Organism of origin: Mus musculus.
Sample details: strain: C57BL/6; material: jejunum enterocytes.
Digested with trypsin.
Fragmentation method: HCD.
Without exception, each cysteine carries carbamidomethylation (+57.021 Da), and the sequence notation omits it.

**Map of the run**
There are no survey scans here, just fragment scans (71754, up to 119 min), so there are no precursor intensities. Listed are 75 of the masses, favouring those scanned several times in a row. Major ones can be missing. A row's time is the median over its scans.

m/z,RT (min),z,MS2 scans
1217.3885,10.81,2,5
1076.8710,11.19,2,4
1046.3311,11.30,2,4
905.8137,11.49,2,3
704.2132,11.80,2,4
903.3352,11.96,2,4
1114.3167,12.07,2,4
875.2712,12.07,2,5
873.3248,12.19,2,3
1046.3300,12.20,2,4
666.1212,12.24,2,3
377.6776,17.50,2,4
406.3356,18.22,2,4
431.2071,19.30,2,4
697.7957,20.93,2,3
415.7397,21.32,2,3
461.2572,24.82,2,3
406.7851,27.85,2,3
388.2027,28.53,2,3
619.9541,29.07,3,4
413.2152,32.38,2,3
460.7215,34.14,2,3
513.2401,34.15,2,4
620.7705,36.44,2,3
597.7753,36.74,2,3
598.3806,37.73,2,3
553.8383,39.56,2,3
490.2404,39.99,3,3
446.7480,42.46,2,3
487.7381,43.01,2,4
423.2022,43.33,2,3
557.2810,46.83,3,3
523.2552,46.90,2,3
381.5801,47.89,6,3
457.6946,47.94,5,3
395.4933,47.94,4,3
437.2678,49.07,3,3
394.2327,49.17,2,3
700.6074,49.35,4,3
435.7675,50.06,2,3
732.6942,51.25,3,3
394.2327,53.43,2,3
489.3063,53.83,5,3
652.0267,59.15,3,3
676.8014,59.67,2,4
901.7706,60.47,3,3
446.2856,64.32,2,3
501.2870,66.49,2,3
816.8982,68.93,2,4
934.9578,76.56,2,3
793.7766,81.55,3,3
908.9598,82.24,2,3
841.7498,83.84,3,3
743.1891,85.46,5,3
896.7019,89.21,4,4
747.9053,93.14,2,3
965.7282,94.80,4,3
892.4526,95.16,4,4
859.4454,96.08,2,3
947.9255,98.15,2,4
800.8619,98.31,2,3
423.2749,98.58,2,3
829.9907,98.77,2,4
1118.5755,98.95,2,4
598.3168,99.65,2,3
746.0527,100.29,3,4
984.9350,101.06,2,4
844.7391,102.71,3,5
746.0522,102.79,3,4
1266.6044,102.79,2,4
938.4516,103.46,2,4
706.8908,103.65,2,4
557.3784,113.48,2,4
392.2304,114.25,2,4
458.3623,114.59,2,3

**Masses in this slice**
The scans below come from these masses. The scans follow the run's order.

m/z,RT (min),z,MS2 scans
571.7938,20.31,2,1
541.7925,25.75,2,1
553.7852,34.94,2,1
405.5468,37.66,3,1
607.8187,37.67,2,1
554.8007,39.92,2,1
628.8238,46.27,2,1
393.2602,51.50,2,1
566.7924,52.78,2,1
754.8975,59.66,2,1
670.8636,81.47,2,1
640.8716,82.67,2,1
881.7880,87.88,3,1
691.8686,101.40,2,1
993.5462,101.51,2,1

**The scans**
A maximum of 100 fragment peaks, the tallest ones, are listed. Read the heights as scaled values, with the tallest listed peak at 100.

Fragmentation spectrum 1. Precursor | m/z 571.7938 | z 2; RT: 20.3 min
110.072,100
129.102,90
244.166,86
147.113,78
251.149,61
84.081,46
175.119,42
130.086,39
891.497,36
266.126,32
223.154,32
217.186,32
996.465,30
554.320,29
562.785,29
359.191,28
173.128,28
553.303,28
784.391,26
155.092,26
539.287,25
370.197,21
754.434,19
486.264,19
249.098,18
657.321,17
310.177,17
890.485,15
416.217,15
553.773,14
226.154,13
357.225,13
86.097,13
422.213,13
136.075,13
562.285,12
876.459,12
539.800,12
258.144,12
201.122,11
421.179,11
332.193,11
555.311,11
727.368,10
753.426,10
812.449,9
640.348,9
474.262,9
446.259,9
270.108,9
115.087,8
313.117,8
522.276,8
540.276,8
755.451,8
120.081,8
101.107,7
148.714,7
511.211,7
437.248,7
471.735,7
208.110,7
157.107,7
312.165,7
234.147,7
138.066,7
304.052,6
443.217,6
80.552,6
Marked peaks: 147.113 = y1 +K, 359.191 = y3 +PD, 416.217 = y4 +G, 657.321 = y7 +PGS, 471.735 = y9++ +RE, 201.122 = b2 +SL, 357.225 = b3 +R, 486.264 = b4 +E, 640.348 = b6 +PG, 727.368 = b7 +S, 784.391 = b8 +G, 996.465 = b10 +PD, 129.102 = y1-H2O, 130.086 = y1-NH3, 312.165 = b6-NH3++, 173.128 = a2, 562.785 = p-H2O++, 270.108 = GPD internal, 511.211 = PGSGPD internal, 84.081 = immonium K-NH3, 86.097 = immonium L/I, 101.107 = immonium K
Peptide call: SLREPGSGPDK
ID confidence: 99%

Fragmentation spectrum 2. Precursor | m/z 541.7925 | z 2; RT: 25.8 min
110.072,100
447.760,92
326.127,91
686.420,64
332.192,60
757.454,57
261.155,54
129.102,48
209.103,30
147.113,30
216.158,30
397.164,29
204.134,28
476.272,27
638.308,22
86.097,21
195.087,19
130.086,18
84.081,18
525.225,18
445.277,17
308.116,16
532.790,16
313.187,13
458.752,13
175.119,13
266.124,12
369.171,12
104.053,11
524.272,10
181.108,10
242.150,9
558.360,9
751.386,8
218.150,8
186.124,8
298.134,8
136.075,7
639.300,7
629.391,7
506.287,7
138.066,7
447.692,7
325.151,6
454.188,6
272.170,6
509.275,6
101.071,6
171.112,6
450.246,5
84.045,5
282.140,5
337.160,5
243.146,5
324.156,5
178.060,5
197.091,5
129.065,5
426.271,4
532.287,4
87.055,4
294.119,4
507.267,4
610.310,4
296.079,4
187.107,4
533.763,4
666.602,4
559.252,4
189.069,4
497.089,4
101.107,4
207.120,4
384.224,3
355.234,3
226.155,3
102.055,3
Marked peaks: 147.113 = y1 +K, 204.134 = y2 +G, 261.155 = y3 +G, 332.192 = y4 +A, 445.277 = y5 +I, 558.360 = y6 +I, 629.391 = y7 +A, 686.420 = y8 +G, 757.454 = y9 +A, 447.760 = y10++ +H, 476.272 = y11++ +G, 189.069 = b2 +MG, 326.127 = b3 +H, 397.164 = b4 +A, 454.188 = b5 +G, 525.225 = b6 +A, 638.308 = b7 +I, 751.386 = b8 +I, 129.102 = y1-H2O, 130.086 = y1-NH3, 186.124 = y2-H2O, 187.107 = y2-NH3, 243.146 = y3-H2O, 308.116 = b3-H2O, 298.134 = a3, 369.171 = a4, 610.310 = a7, 532.790 = p-H2O++, 101.071 = AG-CO internal, 129.065 = AG internal, 181.108 = HA-CO internal, 195.087 = GH internal, 209.103 = HA internal, 242.150 = GAI internal, 266.124 = GHA internal, 313.187 = AGAI internal, 337.160 = HAGA internal, 355.234 = GAII internal, 84.081 = immonium K-NH3, 86.097 = immonium L/I, 101.107 = immonium K, 104.053 = immonium M, 110.072 = immonium H
Peptide call: MGHAGAIIAGGK
ID confidence: 99%

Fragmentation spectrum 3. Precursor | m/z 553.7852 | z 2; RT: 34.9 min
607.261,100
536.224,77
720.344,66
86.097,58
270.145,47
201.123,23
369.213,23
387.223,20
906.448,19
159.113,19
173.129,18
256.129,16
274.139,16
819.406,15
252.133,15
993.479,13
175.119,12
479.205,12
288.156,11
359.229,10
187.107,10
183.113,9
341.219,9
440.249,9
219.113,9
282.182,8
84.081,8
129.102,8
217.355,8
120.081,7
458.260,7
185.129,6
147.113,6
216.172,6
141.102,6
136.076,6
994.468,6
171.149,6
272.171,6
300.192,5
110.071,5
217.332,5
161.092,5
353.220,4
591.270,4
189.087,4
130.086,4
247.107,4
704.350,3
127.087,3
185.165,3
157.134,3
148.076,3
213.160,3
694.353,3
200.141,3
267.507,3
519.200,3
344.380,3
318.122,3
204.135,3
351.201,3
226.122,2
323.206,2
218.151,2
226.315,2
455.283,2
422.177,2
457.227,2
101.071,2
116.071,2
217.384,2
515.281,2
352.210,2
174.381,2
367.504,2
Marked peaks: 175.119 = y1 +R, 422.177 = y3 +SC, 479.205 = y4 +G, 536.224 = y5 +G, 607.261 = y6 +A, 720.344 = y7 +L, 819.406 = y8 +V, 906.448 = y9 +S, 993.479 = y10 +S, 201.123 = b2 +IS, 288.156 = b3 +S, 387.223 = b4 +V, 318.122 = y2-NH3, 519.200 = y5-NH3, 183.113 = b2-H2O, 270.145 = b3-H2O, 369.213 = b4-H2O, 173.129 = a2, 359.229 = a4, 157.134 = LA-CO internal, 159.113 = SV-CO internal, 185.129 = LA internal, 185.165 = VL-CO internal, 187.107 = SV internal, 213.160 = VL internal, 256.129 = SSV-H2O internal, 274.139 = SSV internal, 282.182 = SVL-H2O internal, 300.192 = SVL internal, 341.219 = VLAG internal, 86.097 = immonium L/I
Peptide call: ISSVLAGGSCR
ID confidence: 99%

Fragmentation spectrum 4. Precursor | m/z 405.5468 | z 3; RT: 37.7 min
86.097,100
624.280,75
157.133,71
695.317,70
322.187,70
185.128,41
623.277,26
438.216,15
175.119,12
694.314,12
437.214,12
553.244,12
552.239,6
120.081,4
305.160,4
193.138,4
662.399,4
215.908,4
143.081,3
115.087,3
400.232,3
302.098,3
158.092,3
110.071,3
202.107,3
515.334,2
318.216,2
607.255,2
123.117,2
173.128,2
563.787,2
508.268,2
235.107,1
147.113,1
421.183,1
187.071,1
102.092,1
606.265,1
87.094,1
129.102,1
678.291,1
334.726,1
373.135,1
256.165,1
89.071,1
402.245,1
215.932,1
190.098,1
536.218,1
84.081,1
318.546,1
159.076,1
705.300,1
Marked peaks: 175.119 = y1 +R, 402.245 = y3 +NL, 515.334 = y4 +I, 662.399 = y5 +F, 400.232 = y6++ +H, 508.268 = y8++ +SE, 553.244 = b5, 158.092 = y1-NH3, 563.787 = y9-NH3++, 86.097 = immonium L/I, 110.071 = immonium H, 120.081 = immonium F
Peptide call: AQSEHFINLR
ID confidence: 99%

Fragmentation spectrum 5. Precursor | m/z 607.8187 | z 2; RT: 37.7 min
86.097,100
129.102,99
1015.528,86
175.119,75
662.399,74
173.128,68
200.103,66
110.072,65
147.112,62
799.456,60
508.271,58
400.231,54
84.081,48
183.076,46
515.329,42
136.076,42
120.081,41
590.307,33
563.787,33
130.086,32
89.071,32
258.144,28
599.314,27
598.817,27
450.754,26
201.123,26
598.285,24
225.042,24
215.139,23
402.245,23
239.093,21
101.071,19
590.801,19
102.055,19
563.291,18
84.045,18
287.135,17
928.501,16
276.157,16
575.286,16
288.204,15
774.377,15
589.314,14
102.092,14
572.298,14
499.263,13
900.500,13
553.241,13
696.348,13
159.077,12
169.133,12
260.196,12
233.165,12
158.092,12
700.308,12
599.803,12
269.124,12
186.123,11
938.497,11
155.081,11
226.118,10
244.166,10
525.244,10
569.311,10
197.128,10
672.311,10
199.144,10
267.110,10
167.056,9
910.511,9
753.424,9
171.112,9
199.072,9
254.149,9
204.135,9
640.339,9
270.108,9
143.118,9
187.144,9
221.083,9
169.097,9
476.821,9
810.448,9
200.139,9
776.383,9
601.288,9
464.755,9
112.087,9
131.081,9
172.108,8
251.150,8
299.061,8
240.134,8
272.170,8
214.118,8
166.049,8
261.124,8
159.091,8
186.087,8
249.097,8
The same neutral mass as scan 4, in a different charge state and at about the same time. The peaks in common include scan 4's b5, y1, y3, y4, y5, y6++ and y8++.
Marked peaks: 175.119 = y1 +R, 288.204 = y2 +L, 402.245 = y3 +N, 515.329 = y4 +I, 662.399 = y5 +F, 799.456 = y6 +H, 400.231 = y6++, 928.501 = y7 +E, 464.755 = y7++, 1015.528 = y8 +S, 508.271 = y8++, 572.298 = y9++ +Q, 200.103 = b2 +AQ, 287.135 = b3 +S, 553.241 = b5 +EH, 700.308 = b6 +F, 158.092 = y1-NH3, 499.263 = y8-H2O++, 563.291 = y9-H2O++, 563.787 = y9-NH3++, 183.076 = b2-NH3, 269.124 = b3-H2O, 270.108 = b3-NH3, 172.108 = a2, 525.244 = a5, 672.311 = a6, 598.817 = p-H2O++, 249.097 = EH-H2O internal, 267.110 = EH internal, 84.045 = immonium E-H2O, 86.097 = immonium L/I, 101.071 = immonium Q, 102.055 = immonium E, 110.072 = immonium H, 112.087 = immonium R-NH3, 120.081 = immonium F, 599.314 = p-H2O++ M+1
Peptide call: AQSEHFINLR
ID confidence: 99%

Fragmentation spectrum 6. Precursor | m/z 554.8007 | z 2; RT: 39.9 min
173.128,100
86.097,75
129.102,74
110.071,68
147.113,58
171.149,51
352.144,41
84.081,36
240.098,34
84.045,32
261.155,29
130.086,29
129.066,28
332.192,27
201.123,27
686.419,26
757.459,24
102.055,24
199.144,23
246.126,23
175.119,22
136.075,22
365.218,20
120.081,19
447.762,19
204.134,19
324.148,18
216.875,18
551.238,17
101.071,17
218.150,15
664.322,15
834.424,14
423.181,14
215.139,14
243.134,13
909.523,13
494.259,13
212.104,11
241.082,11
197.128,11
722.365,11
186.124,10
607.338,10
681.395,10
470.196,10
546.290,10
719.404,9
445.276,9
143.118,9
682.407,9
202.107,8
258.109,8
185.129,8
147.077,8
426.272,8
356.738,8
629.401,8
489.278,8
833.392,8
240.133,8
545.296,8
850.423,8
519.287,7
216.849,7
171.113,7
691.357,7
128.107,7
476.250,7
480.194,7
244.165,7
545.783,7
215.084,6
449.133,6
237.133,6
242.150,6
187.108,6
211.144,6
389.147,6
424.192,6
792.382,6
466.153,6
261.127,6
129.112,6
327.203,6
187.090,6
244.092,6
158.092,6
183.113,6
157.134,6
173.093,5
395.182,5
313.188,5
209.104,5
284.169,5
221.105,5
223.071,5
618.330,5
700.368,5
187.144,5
Compared with scan 2, the neutral mass is about 26.02 Da heavier. Shared peaks include scan 2's y2, y3, y4, y5, y7, y8, y9 and y10++. Shifted by that mass: scan 2's b2 to 215.084, b3 to 352.144, b4 to 423.181, b6 to 551.238, b7 to 664.322.
Marked peaks: 147.113 = y1 +K, 204.134 = y2 +G, 261.155 = y3 +G, 332.192 = y4 +A, 445.276 = y5 +I, 629.401 = y7 +AI, 686.419 = y8 +G, 757.459 = y9 +A, 447.762 = y10++ +H, 215.084 = b2 +[Delta:H(2)C(2)]-MG, 352.144 = b3 +H, 423.181 = b4 +A, 551.238 = b6 +GA, 664.322 = b7 +I, 129.102 = y1-H2O, 130.086 = y1-NH3, 186.124 = y2-H2O, 187.108 = y2-NH3, 187.090 = a2, 324.148 = a3, 546.290 = p-NH3++, 242.150 = GAI internal, 313.188 = AGAI internal, 84.081 = immonium K-NH3, 86.097 = immonium L/I, 110.071 = immonium H
Peptide call: [Delta:H(2)C(2)]-MGHAGAIIAGGK
ID confidence: 85%

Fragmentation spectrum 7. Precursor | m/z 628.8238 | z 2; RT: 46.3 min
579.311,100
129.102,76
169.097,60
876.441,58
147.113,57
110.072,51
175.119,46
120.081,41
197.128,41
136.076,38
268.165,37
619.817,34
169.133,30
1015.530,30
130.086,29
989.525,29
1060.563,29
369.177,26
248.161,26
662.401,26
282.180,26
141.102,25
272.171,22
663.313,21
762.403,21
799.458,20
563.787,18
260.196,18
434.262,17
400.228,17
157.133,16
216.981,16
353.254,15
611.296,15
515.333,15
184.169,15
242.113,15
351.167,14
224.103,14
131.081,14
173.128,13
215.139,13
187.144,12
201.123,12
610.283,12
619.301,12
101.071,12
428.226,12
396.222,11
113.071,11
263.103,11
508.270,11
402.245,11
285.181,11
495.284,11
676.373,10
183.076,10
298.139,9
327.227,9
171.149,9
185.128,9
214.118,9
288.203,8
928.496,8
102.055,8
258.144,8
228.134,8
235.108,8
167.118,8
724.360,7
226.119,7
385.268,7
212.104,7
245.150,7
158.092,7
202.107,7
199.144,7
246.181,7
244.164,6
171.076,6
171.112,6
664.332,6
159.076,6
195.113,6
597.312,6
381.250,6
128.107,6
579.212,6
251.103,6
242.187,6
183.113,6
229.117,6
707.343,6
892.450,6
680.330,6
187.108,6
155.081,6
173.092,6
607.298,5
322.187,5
Relative to scan 5, this peptide measures about 42.01 Da heavier. Recurring here: that scan's y3, y4, y5, y6, y6++, y7, y8 and y8++. Moved by the same mass: scan 5's b2 to 242.113.
Marked peaks: 175.119 = y1 +R, 288.203 = y2 +L, 402.245 = y3 +N, 515.333 = y4 +I, 662.401 = y5 +F, 799.458 = y6 +H, 400.228 = y6++, 928.496 = y7 +E, 1015.530 = y8 +S, 508.270 = y8++, 242.113 = b2 +[Acetyl]-AQ, 158.092 = y1-NH3, 563.787 = y9-NH3++, 224.103 = b2-H2O, 214.118 = a2, 619.817 = p-H2O++, 101.071 = immonium Q, 102.055 = immonium E, 110.072 = immonium H, 120.081 = immonium F
Peptide call: [Acetyl]-AQSEHFINLR
ID confidence: 85%

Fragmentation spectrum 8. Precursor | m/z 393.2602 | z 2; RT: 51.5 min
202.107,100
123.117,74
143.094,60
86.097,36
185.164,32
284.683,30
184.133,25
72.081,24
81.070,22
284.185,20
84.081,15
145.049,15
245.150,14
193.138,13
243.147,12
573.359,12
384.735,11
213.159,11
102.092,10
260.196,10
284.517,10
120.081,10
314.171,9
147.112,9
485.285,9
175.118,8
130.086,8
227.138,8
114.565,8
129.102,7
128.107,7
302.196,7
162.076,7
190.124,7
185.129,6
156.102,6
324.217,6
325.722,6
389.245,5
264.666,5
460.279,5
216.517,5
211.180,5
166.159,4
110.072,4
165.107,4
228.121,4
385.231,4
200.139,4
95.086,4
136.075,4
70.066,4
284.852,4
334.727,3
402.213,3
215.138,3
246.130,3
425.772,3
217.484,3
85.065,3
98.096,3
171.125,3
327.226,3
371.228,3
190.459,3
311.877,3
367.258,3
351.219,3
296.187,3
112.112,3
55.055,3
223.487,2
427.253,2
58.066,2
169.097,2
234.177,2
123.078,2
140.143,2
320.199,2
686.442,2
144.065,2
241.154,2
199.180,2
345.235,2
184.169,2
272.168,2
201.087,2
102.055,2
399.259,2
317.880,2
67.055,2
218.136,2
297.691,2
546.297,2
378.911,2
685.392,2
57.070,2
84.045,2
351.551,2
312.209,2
Marked peaks: 147.112 = y1 +K, 260.196 = y2 +L, 460.279 = y4 +AE, 573.359 = y5 +L, 686.442 = y6 +L, 213.159 = b2 +VL, 129.102 = y1-H2O, 130.086 = y1-NH3, 371.228 = y3-H2O, 185.164 = a2, 72.081 = immonium V, 84.045 = immonium E-H2O, 84.081 = immonium K-NH3, 86.097 = immonium L/I, 102.055 = immonium E
Peptide call: VLLAELK
ID confidence: 99%

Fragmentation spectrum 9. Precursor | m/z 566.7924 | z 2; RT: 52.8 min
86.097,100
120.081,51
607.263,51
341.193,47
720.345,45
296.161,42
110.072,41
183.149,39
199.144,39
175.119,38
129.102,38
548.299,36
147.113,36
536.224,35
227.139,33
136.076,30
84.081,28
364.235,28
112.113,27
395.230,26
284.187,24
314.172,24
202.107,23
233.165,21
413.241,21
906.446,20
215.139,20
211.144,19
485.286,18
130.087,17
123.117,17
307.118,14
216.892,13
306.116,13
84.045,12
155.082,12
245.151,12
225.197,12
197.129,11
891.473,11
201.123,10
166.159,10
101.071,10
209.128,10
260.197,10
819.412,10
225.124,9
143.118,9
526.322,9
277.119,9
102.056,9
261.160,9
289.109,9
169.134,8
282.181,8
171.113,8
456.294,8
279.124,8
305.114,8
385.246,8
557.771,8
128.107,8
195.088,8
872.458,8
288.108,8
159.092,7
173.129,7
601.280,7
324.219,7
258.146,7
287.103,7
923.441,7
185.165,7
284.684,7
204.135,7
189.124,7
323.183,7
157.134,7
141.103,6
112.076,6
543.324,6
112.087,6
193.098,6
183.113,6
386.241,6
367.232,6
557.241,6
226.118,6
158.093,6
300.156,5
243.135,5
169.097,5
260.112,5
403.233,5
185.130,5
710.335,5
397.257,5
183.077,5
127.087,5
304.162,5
Compared with scan 3, this peptide measures about 26.01 Da heavier. Recurring here: scan 3's y1, y5, y6, y7, y8 and y9. Shifted by that mass: scan 3's b2 to 227.139, b3 to 314.172, b4 to 413.241.
Marked peaks: 175.119 = y1 +R, 536.224 = y5, 607.263 = y6 +A, 720.345 = y7 +L, 819.412 = y8 +V, 906.446 = y9 +S, 227.139 = b2 +[Delta:H(2)C(2)]-IS, 314.172 = b3 +S, 413.241 = b4 +V, 526.322 = b5 +L, 158.093 = y1-NH3, 209.128 = b2-H2O, 296.161 = b3-H2O, 395.230 = b4-H2O, 112.113 = a1, 199.144 = a2, 385.246 = a4, 86.097 = immonium L/I, 112.087 = immonium R-NH3
Peptide call: [Delta:H(2)C(2)]-ISSVLAGGSCR
ID confidence: 85%

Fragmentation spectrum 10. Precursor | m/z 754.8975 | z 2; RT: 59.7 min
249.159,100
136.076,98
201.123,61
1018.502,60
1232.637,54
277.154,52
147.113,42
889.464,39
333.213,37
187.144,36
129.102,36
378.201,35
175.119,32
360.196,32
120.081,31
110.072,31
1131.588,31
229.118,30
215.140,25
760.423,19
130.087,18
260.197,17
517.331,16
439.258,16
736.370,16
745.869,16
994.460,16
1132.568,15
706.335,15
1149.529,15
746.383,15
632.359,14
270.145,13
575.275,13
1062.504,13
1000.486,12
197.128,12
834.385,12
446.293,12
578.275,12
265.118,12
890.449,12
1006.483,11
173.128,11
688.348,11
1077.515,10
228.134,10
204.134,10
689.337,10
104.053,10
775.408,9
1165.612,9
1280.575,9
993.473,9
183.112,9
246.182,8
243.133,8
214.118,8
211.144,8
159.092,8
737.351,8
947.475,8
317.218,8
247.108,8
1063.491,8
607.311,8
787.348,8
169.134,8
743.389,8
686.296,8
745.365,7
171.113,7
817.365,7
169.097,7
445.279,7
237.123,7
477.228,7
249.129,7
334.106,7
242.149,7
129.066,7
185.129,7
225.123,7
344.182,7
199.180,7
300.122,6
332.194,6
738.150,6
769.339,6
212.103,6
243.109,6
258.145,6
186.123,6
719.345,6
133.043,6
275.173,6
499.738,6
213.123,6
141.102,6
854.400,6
Marked peaks: 147.113 = y1 +K, 246.182 = y2 +V, 333.213 = y3 +S, 446.293 = y4 +I, 517.331 = y5 +A, 632.359 = y6 +D, 760.423 = y7 +Q, 889.464 = y8 +E, 1018.502 = y9 +E, 1131.588 = y10 +L, 1232.637 = y11 +T, 277.154 = b2 +IY, 378.201 = b3 +T, 1063.491 = b9, 129.102 = y1-H2O, 130.087 = y1-NH3, 743.389 = y7-NH3, 1000.486 = y9-H2O, 360.196 = b3-H2O, 249.159 = a2, 746.383 = p-NH3++, 173.128 = IS-CO internal, 183.112 = IS-H2O internal, 185.129 = AI internal, 187.144 = TL-CO internal, 197.128 = TL-H2O internal, 201.123 = IS internal, 215.140 = TL internal, 225.123 = LE-H2O internal, 237.123 = YT-CO internal, 243.133 = LE internal, 247.108 = YT-H2O internal, 265.118 = YT internal, 344.182 = TLE internal, 136.076 = immonium Y
Peptide call: IYTLEEQDAISVK
ID confidence: 99%

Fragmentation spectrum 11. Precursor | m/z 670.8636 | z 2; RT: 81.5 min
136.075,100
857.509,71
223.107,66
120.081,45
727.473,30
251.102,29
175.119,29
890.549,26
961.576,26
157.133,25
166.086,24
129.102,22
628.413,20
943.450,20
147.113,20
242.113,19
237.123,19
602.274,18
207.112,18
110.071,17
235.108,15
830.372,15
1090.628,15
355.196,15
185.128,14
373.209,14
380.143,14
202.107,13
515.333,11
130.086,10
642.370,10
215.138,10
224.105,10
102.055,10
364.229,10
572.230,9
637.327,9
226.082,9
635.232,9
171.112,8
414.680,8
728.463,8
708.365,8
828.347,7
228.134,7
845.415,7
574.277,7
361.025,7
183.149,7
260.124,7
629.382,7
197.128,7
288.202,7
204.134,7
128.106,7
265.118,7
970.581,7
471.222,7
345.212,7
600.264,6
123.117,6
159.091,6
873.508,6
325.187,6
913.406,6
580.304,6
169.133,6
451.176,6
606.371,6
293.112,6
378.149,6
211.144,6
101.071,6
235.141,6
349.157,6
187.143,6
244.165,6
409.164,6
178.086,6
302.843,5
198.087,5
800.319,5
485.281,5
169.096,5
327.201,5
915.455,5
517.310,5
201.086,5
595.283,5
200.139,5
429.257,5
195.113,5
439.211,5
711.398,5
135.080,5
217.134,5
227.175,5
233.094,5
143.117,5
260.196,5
Marked peaks: 175.119 = y1 +R, 288.202 = y2 +I, 515.333 = y4 +NI, 628.413 = y5 +L, 727.473 = y6 +V, 890.549 = y7 +Y, 961.576 = y8 +A, 1090.628 = y9 +E, 251.102 = b2 +SY, 380.143 = b3 +E, 451.176 = b4 +A, 873.508 = y7-NH3, 233.094 = b2-H2O, 223.107 = a2, 327.201 = VLN internal, 102.055 = immonium E, 136.075 = immonium Y
Peptide call: SYEAYVLNIIR
ID confidence: 99%

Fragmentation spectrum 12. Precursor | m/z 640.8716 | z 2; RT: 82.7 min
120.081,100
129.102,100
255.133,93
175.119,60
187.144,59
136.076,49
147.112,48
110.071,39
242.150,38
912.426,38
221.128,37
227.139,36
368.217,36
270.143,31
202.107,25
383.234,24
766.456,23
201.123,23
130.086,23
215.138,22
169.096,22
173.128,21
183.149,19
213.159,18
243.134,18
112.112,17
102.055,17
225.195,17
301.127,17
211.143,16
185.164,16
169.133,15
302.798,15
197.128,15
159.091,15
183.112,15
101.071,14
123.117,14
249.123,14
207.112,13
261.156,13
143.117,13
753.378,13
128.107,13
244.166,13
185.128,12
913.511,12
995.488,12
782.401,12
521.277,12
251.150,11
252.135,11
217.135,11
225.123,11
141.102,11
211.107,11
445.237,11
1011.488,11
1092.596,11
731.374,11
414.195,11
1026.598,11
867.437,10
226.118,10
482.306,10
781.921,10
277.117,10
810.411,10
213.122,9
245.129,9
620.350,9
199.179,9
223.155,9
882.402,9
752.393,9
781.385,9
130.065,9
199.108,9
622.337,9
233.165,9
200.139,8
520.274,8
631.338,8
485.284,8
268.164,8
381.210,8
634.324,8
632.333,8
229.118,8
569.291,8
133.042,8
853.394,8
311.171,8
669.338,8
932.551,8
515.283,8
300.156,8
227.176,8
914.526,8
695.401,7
Marked peaks: 147.112 = y1 +K, 383.234 = y3 +HV, 482.306 = y4 +V, 766.456 = y7 +ANV, 913.511 = y8 +F, 1026.598 = y9 +L, 255.133 = b2 +[Delta:H(2)C(2)]-LD, 368.217 = b3 +L, 515.283 = b4 +F, 129.102 = y1-H2O, 130.086 = y1-NH3, 782.401 = b7-NH3, 112.112 = a1, 227.139 = a2, 110.071 = immonium H, 120.081 = immonium F
Peptide call: [Delta:H(2)C(2)]-LDLFANVVHVK
ID confidence: 80%

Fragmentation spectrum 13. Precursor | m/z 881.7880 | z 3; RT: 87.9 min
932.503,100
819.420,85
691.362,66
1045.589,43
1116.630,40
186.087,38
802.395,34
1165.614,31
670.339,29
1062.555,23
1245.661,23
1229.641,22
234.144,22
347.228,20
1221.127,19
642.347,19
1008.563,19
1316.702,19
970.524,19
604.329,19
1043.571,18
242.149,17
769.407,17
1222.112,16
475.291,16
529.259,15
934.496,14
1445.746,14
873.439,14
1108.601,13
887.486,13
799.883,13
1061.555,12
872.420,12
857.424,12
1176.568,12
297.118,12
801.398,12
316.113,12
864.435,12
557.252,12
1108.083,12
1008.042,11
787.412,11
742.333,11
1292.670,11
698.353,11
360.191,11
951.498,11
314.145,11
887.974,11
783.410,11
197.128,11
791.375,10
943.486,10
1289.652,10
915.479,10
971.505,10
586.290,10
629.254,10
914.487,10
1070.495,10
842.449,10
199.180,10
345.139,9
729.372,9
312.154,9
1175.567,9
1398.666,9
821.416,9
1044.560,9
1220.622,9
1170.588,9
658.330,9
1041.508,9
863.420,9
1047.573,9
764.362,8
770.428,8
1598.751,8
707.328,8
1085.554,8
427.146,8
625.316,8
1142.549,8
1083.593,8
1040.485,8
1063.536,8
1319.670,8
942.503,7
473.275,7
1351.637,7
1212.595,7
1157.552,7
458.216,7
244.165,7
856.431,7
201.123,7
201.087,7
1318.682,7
Marked peaks: 234.144 = y2 +SK, 347.228 = y3 +L, 475.291 = y4 +Q, 604.329 = y5 +E, 691.362 = y6 +S, 819.420 = y7 +Q, 932.503 = y8 +I, 1045.589 = y9 +L, 1116.630 = y10 +A, 1245.661 = y11 +E, 1316.702 = y12 +A, 1445.746 = y13 +E, 787.412 = y14++ +K, 887.486 = y16++ +SL, 951.498 = y17++ +Q, 1008.042 = y18++ +L, 1043.571 = y19++ +A, 1108.083 = y20++ +E, 1165.614 = y21++ +D, 1229.641 = y22++ +Q, 186.087 = b2 +GQ, 314.145 = b3 +Q, 629.254 = b6 +DEA, 742.333 = b7 +L, 1070.495 = b10 +QSL, 1398.666 = b13 +KEA, 764.362 = b14++ +E, 1598.751 = b15 +A, 799.883 = b15++, 856.431 = b16++ +L, 801.398 = y7-H2O, 802.395 = y7-NH3, 914.487 = y8-H2O, 915.479 = y8-NH3, 942.503 = y17-H2O++, 1220.622 = y22-H2O++, 1221.127 = y22-NH3++, 297.118 = b3-NH3, 791.375 = b15-NH3++, 201.087 = EA internal, 201.123 = SL internal, 242.149 = LQ internal, 316.113 = DEA internal, 345.139 = QSE internal
Peptide call: GQQDEALQSLKEAEALIQSEQLSK
ID confidence: 99%

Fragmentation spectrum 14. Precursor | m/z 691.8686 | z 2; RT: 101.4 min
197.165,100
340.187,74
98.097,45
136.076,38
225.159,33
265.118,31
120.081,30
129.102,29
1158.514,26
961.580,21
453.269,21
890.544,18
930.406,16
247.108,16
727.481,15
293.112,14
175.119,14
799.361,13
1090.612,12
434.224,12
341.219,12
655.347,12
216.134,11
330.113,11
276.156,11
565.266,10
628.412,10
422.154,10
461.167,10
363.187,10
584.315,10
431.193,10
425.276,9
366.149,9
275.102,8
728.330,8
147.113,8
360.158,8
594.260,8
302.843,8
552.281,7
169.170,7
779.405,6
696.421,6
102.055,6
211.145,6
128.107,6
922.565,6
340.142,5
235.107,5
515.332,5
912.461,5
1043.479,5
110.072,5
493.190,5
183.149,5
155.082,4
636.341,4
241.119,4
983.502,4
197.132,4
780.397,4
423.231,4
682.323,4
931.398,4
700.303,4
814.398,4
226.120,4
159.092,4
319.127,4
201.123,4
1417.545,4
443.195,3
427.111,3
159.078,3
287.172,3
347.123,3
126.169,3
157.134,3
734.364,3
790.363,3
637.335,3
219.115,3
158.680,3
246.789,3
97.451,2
Compared with scan 11, this peptide measures about 42.01 Da heavier. Shared peaks include that scan's y1, y4, y5, y6, y7 and y8. Moved by the same mass: scan 11's b2 to 293.112, b3 to 422.154, b4 to 493.190.
Marked peaks: 175.119 = y1 +R, 515.332 = y4 +NII, 628.412 = y5 +L, 727.481 = y6 +V, 890.544 = y7 +Y, 961.580 = y8 +A, 293.112 = b2 +[Acetyl]-SY, 422.154 = b3 +E, 493.190 = b4 +A, 275.102 = b2-H2O, 102.055 = a1, 265.118 = a2, 341.219 = LNI internal, 136.076 = immonium Y
Peptide call: [Acetyl]-SYEAYVLNIIR
ID confidence: 80%

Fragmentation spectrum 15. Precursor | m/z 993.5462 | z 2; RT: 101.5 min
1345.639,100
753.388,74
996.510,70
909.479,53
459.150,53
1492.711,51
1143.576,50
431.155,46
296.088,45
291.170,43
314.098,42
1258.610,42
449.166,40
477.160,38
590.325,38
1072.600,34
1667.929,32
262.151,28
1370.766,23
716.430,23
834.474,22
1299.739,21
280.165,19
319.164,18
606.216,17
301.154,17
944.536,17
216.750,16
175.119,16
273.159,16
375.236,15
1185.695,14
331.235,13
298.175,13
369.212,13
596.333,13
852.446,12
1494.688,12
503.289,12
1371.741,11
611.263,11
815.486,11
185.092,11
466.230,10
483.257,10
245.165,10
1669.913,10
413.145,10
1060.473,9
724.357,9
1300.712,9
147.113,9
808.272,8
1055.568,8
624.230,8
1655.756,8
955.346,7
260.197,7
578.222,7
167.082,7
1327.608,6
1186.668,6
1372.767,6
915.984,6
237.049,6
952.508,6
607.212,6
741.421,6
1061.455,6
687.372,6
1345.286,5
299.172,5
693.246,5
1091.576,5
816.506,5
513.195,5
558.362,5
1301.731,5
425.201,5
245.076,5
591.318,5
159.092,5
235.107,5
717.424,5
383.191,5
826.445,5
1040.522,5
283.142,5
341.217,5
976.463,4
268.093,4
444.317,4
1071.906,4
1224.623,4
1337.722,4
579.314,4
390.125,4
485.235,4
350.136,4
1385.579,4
Marked peaks: 147.113 = y1 +K, 260.197 = y2 +I, 331.235 = y3 +A, 444.317 = y4 +I, 558.362 = y5 +N, 716.430 = y7 +SA, 815.486 = y8 +V, 944.536 = y9 +E, 1072.600 = y10 +Q, 1185.695 = y11 +I, 1299.739 = y12 +N, 1370.766 = y13 +A, 1667.929 = y16 +PSL, 834.474 = y16++, 319.164 = b2 +[Acetyl]-LY, 687.372 = b6, 1055.568 = y10-NH3, 301.154 = b2-H2O, 485.235 = b4-H2O, 291.170 = a2, 280.165 = PSL-H2O internal, 298.175 = PSL internal, 299.172 = LAN internal, 369.212 = PSLA internal, 483.257 = PSLAN internal
Peptide call: [Acetyl]-LYPSLANIQEVSANIAIK
ID confidence: 85%

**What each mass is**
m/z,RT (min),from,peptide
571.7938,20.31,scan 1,SLREPGSGPDK
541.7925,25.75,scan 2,MGHAGAIIAGGK
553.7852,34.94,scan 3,ISSVLAGGSCR
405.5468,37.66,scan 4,AQSEHFINLR
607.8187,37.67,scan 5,AQSEHFINLR
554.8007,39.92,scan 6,[Delta:H(2)C(2)]-MGHAGAIIAGGK
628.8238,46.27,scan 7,[Acetyl]-AQSEHFINLR
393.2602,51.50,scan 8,VLLAELK
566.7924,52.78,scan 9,[Delta:H(2)C(2)]-ISSVLAGGSCR
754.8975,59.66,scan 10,IYTLEEQDAISVK
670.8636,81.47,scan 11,SYEAYVLNIIR
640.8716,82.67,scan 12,[Delta:H(2)C(2)]-LDLFANVVHVK (uncertain)
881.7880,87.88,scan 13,GQQDEALQSLKEAEALIQSEQLSK
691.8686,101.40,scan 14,[Acetyl]-SYEAYVLNIIR (uncertain)
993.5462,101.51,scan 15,[Acetyl]-LYPSLANIQEVSANIAIK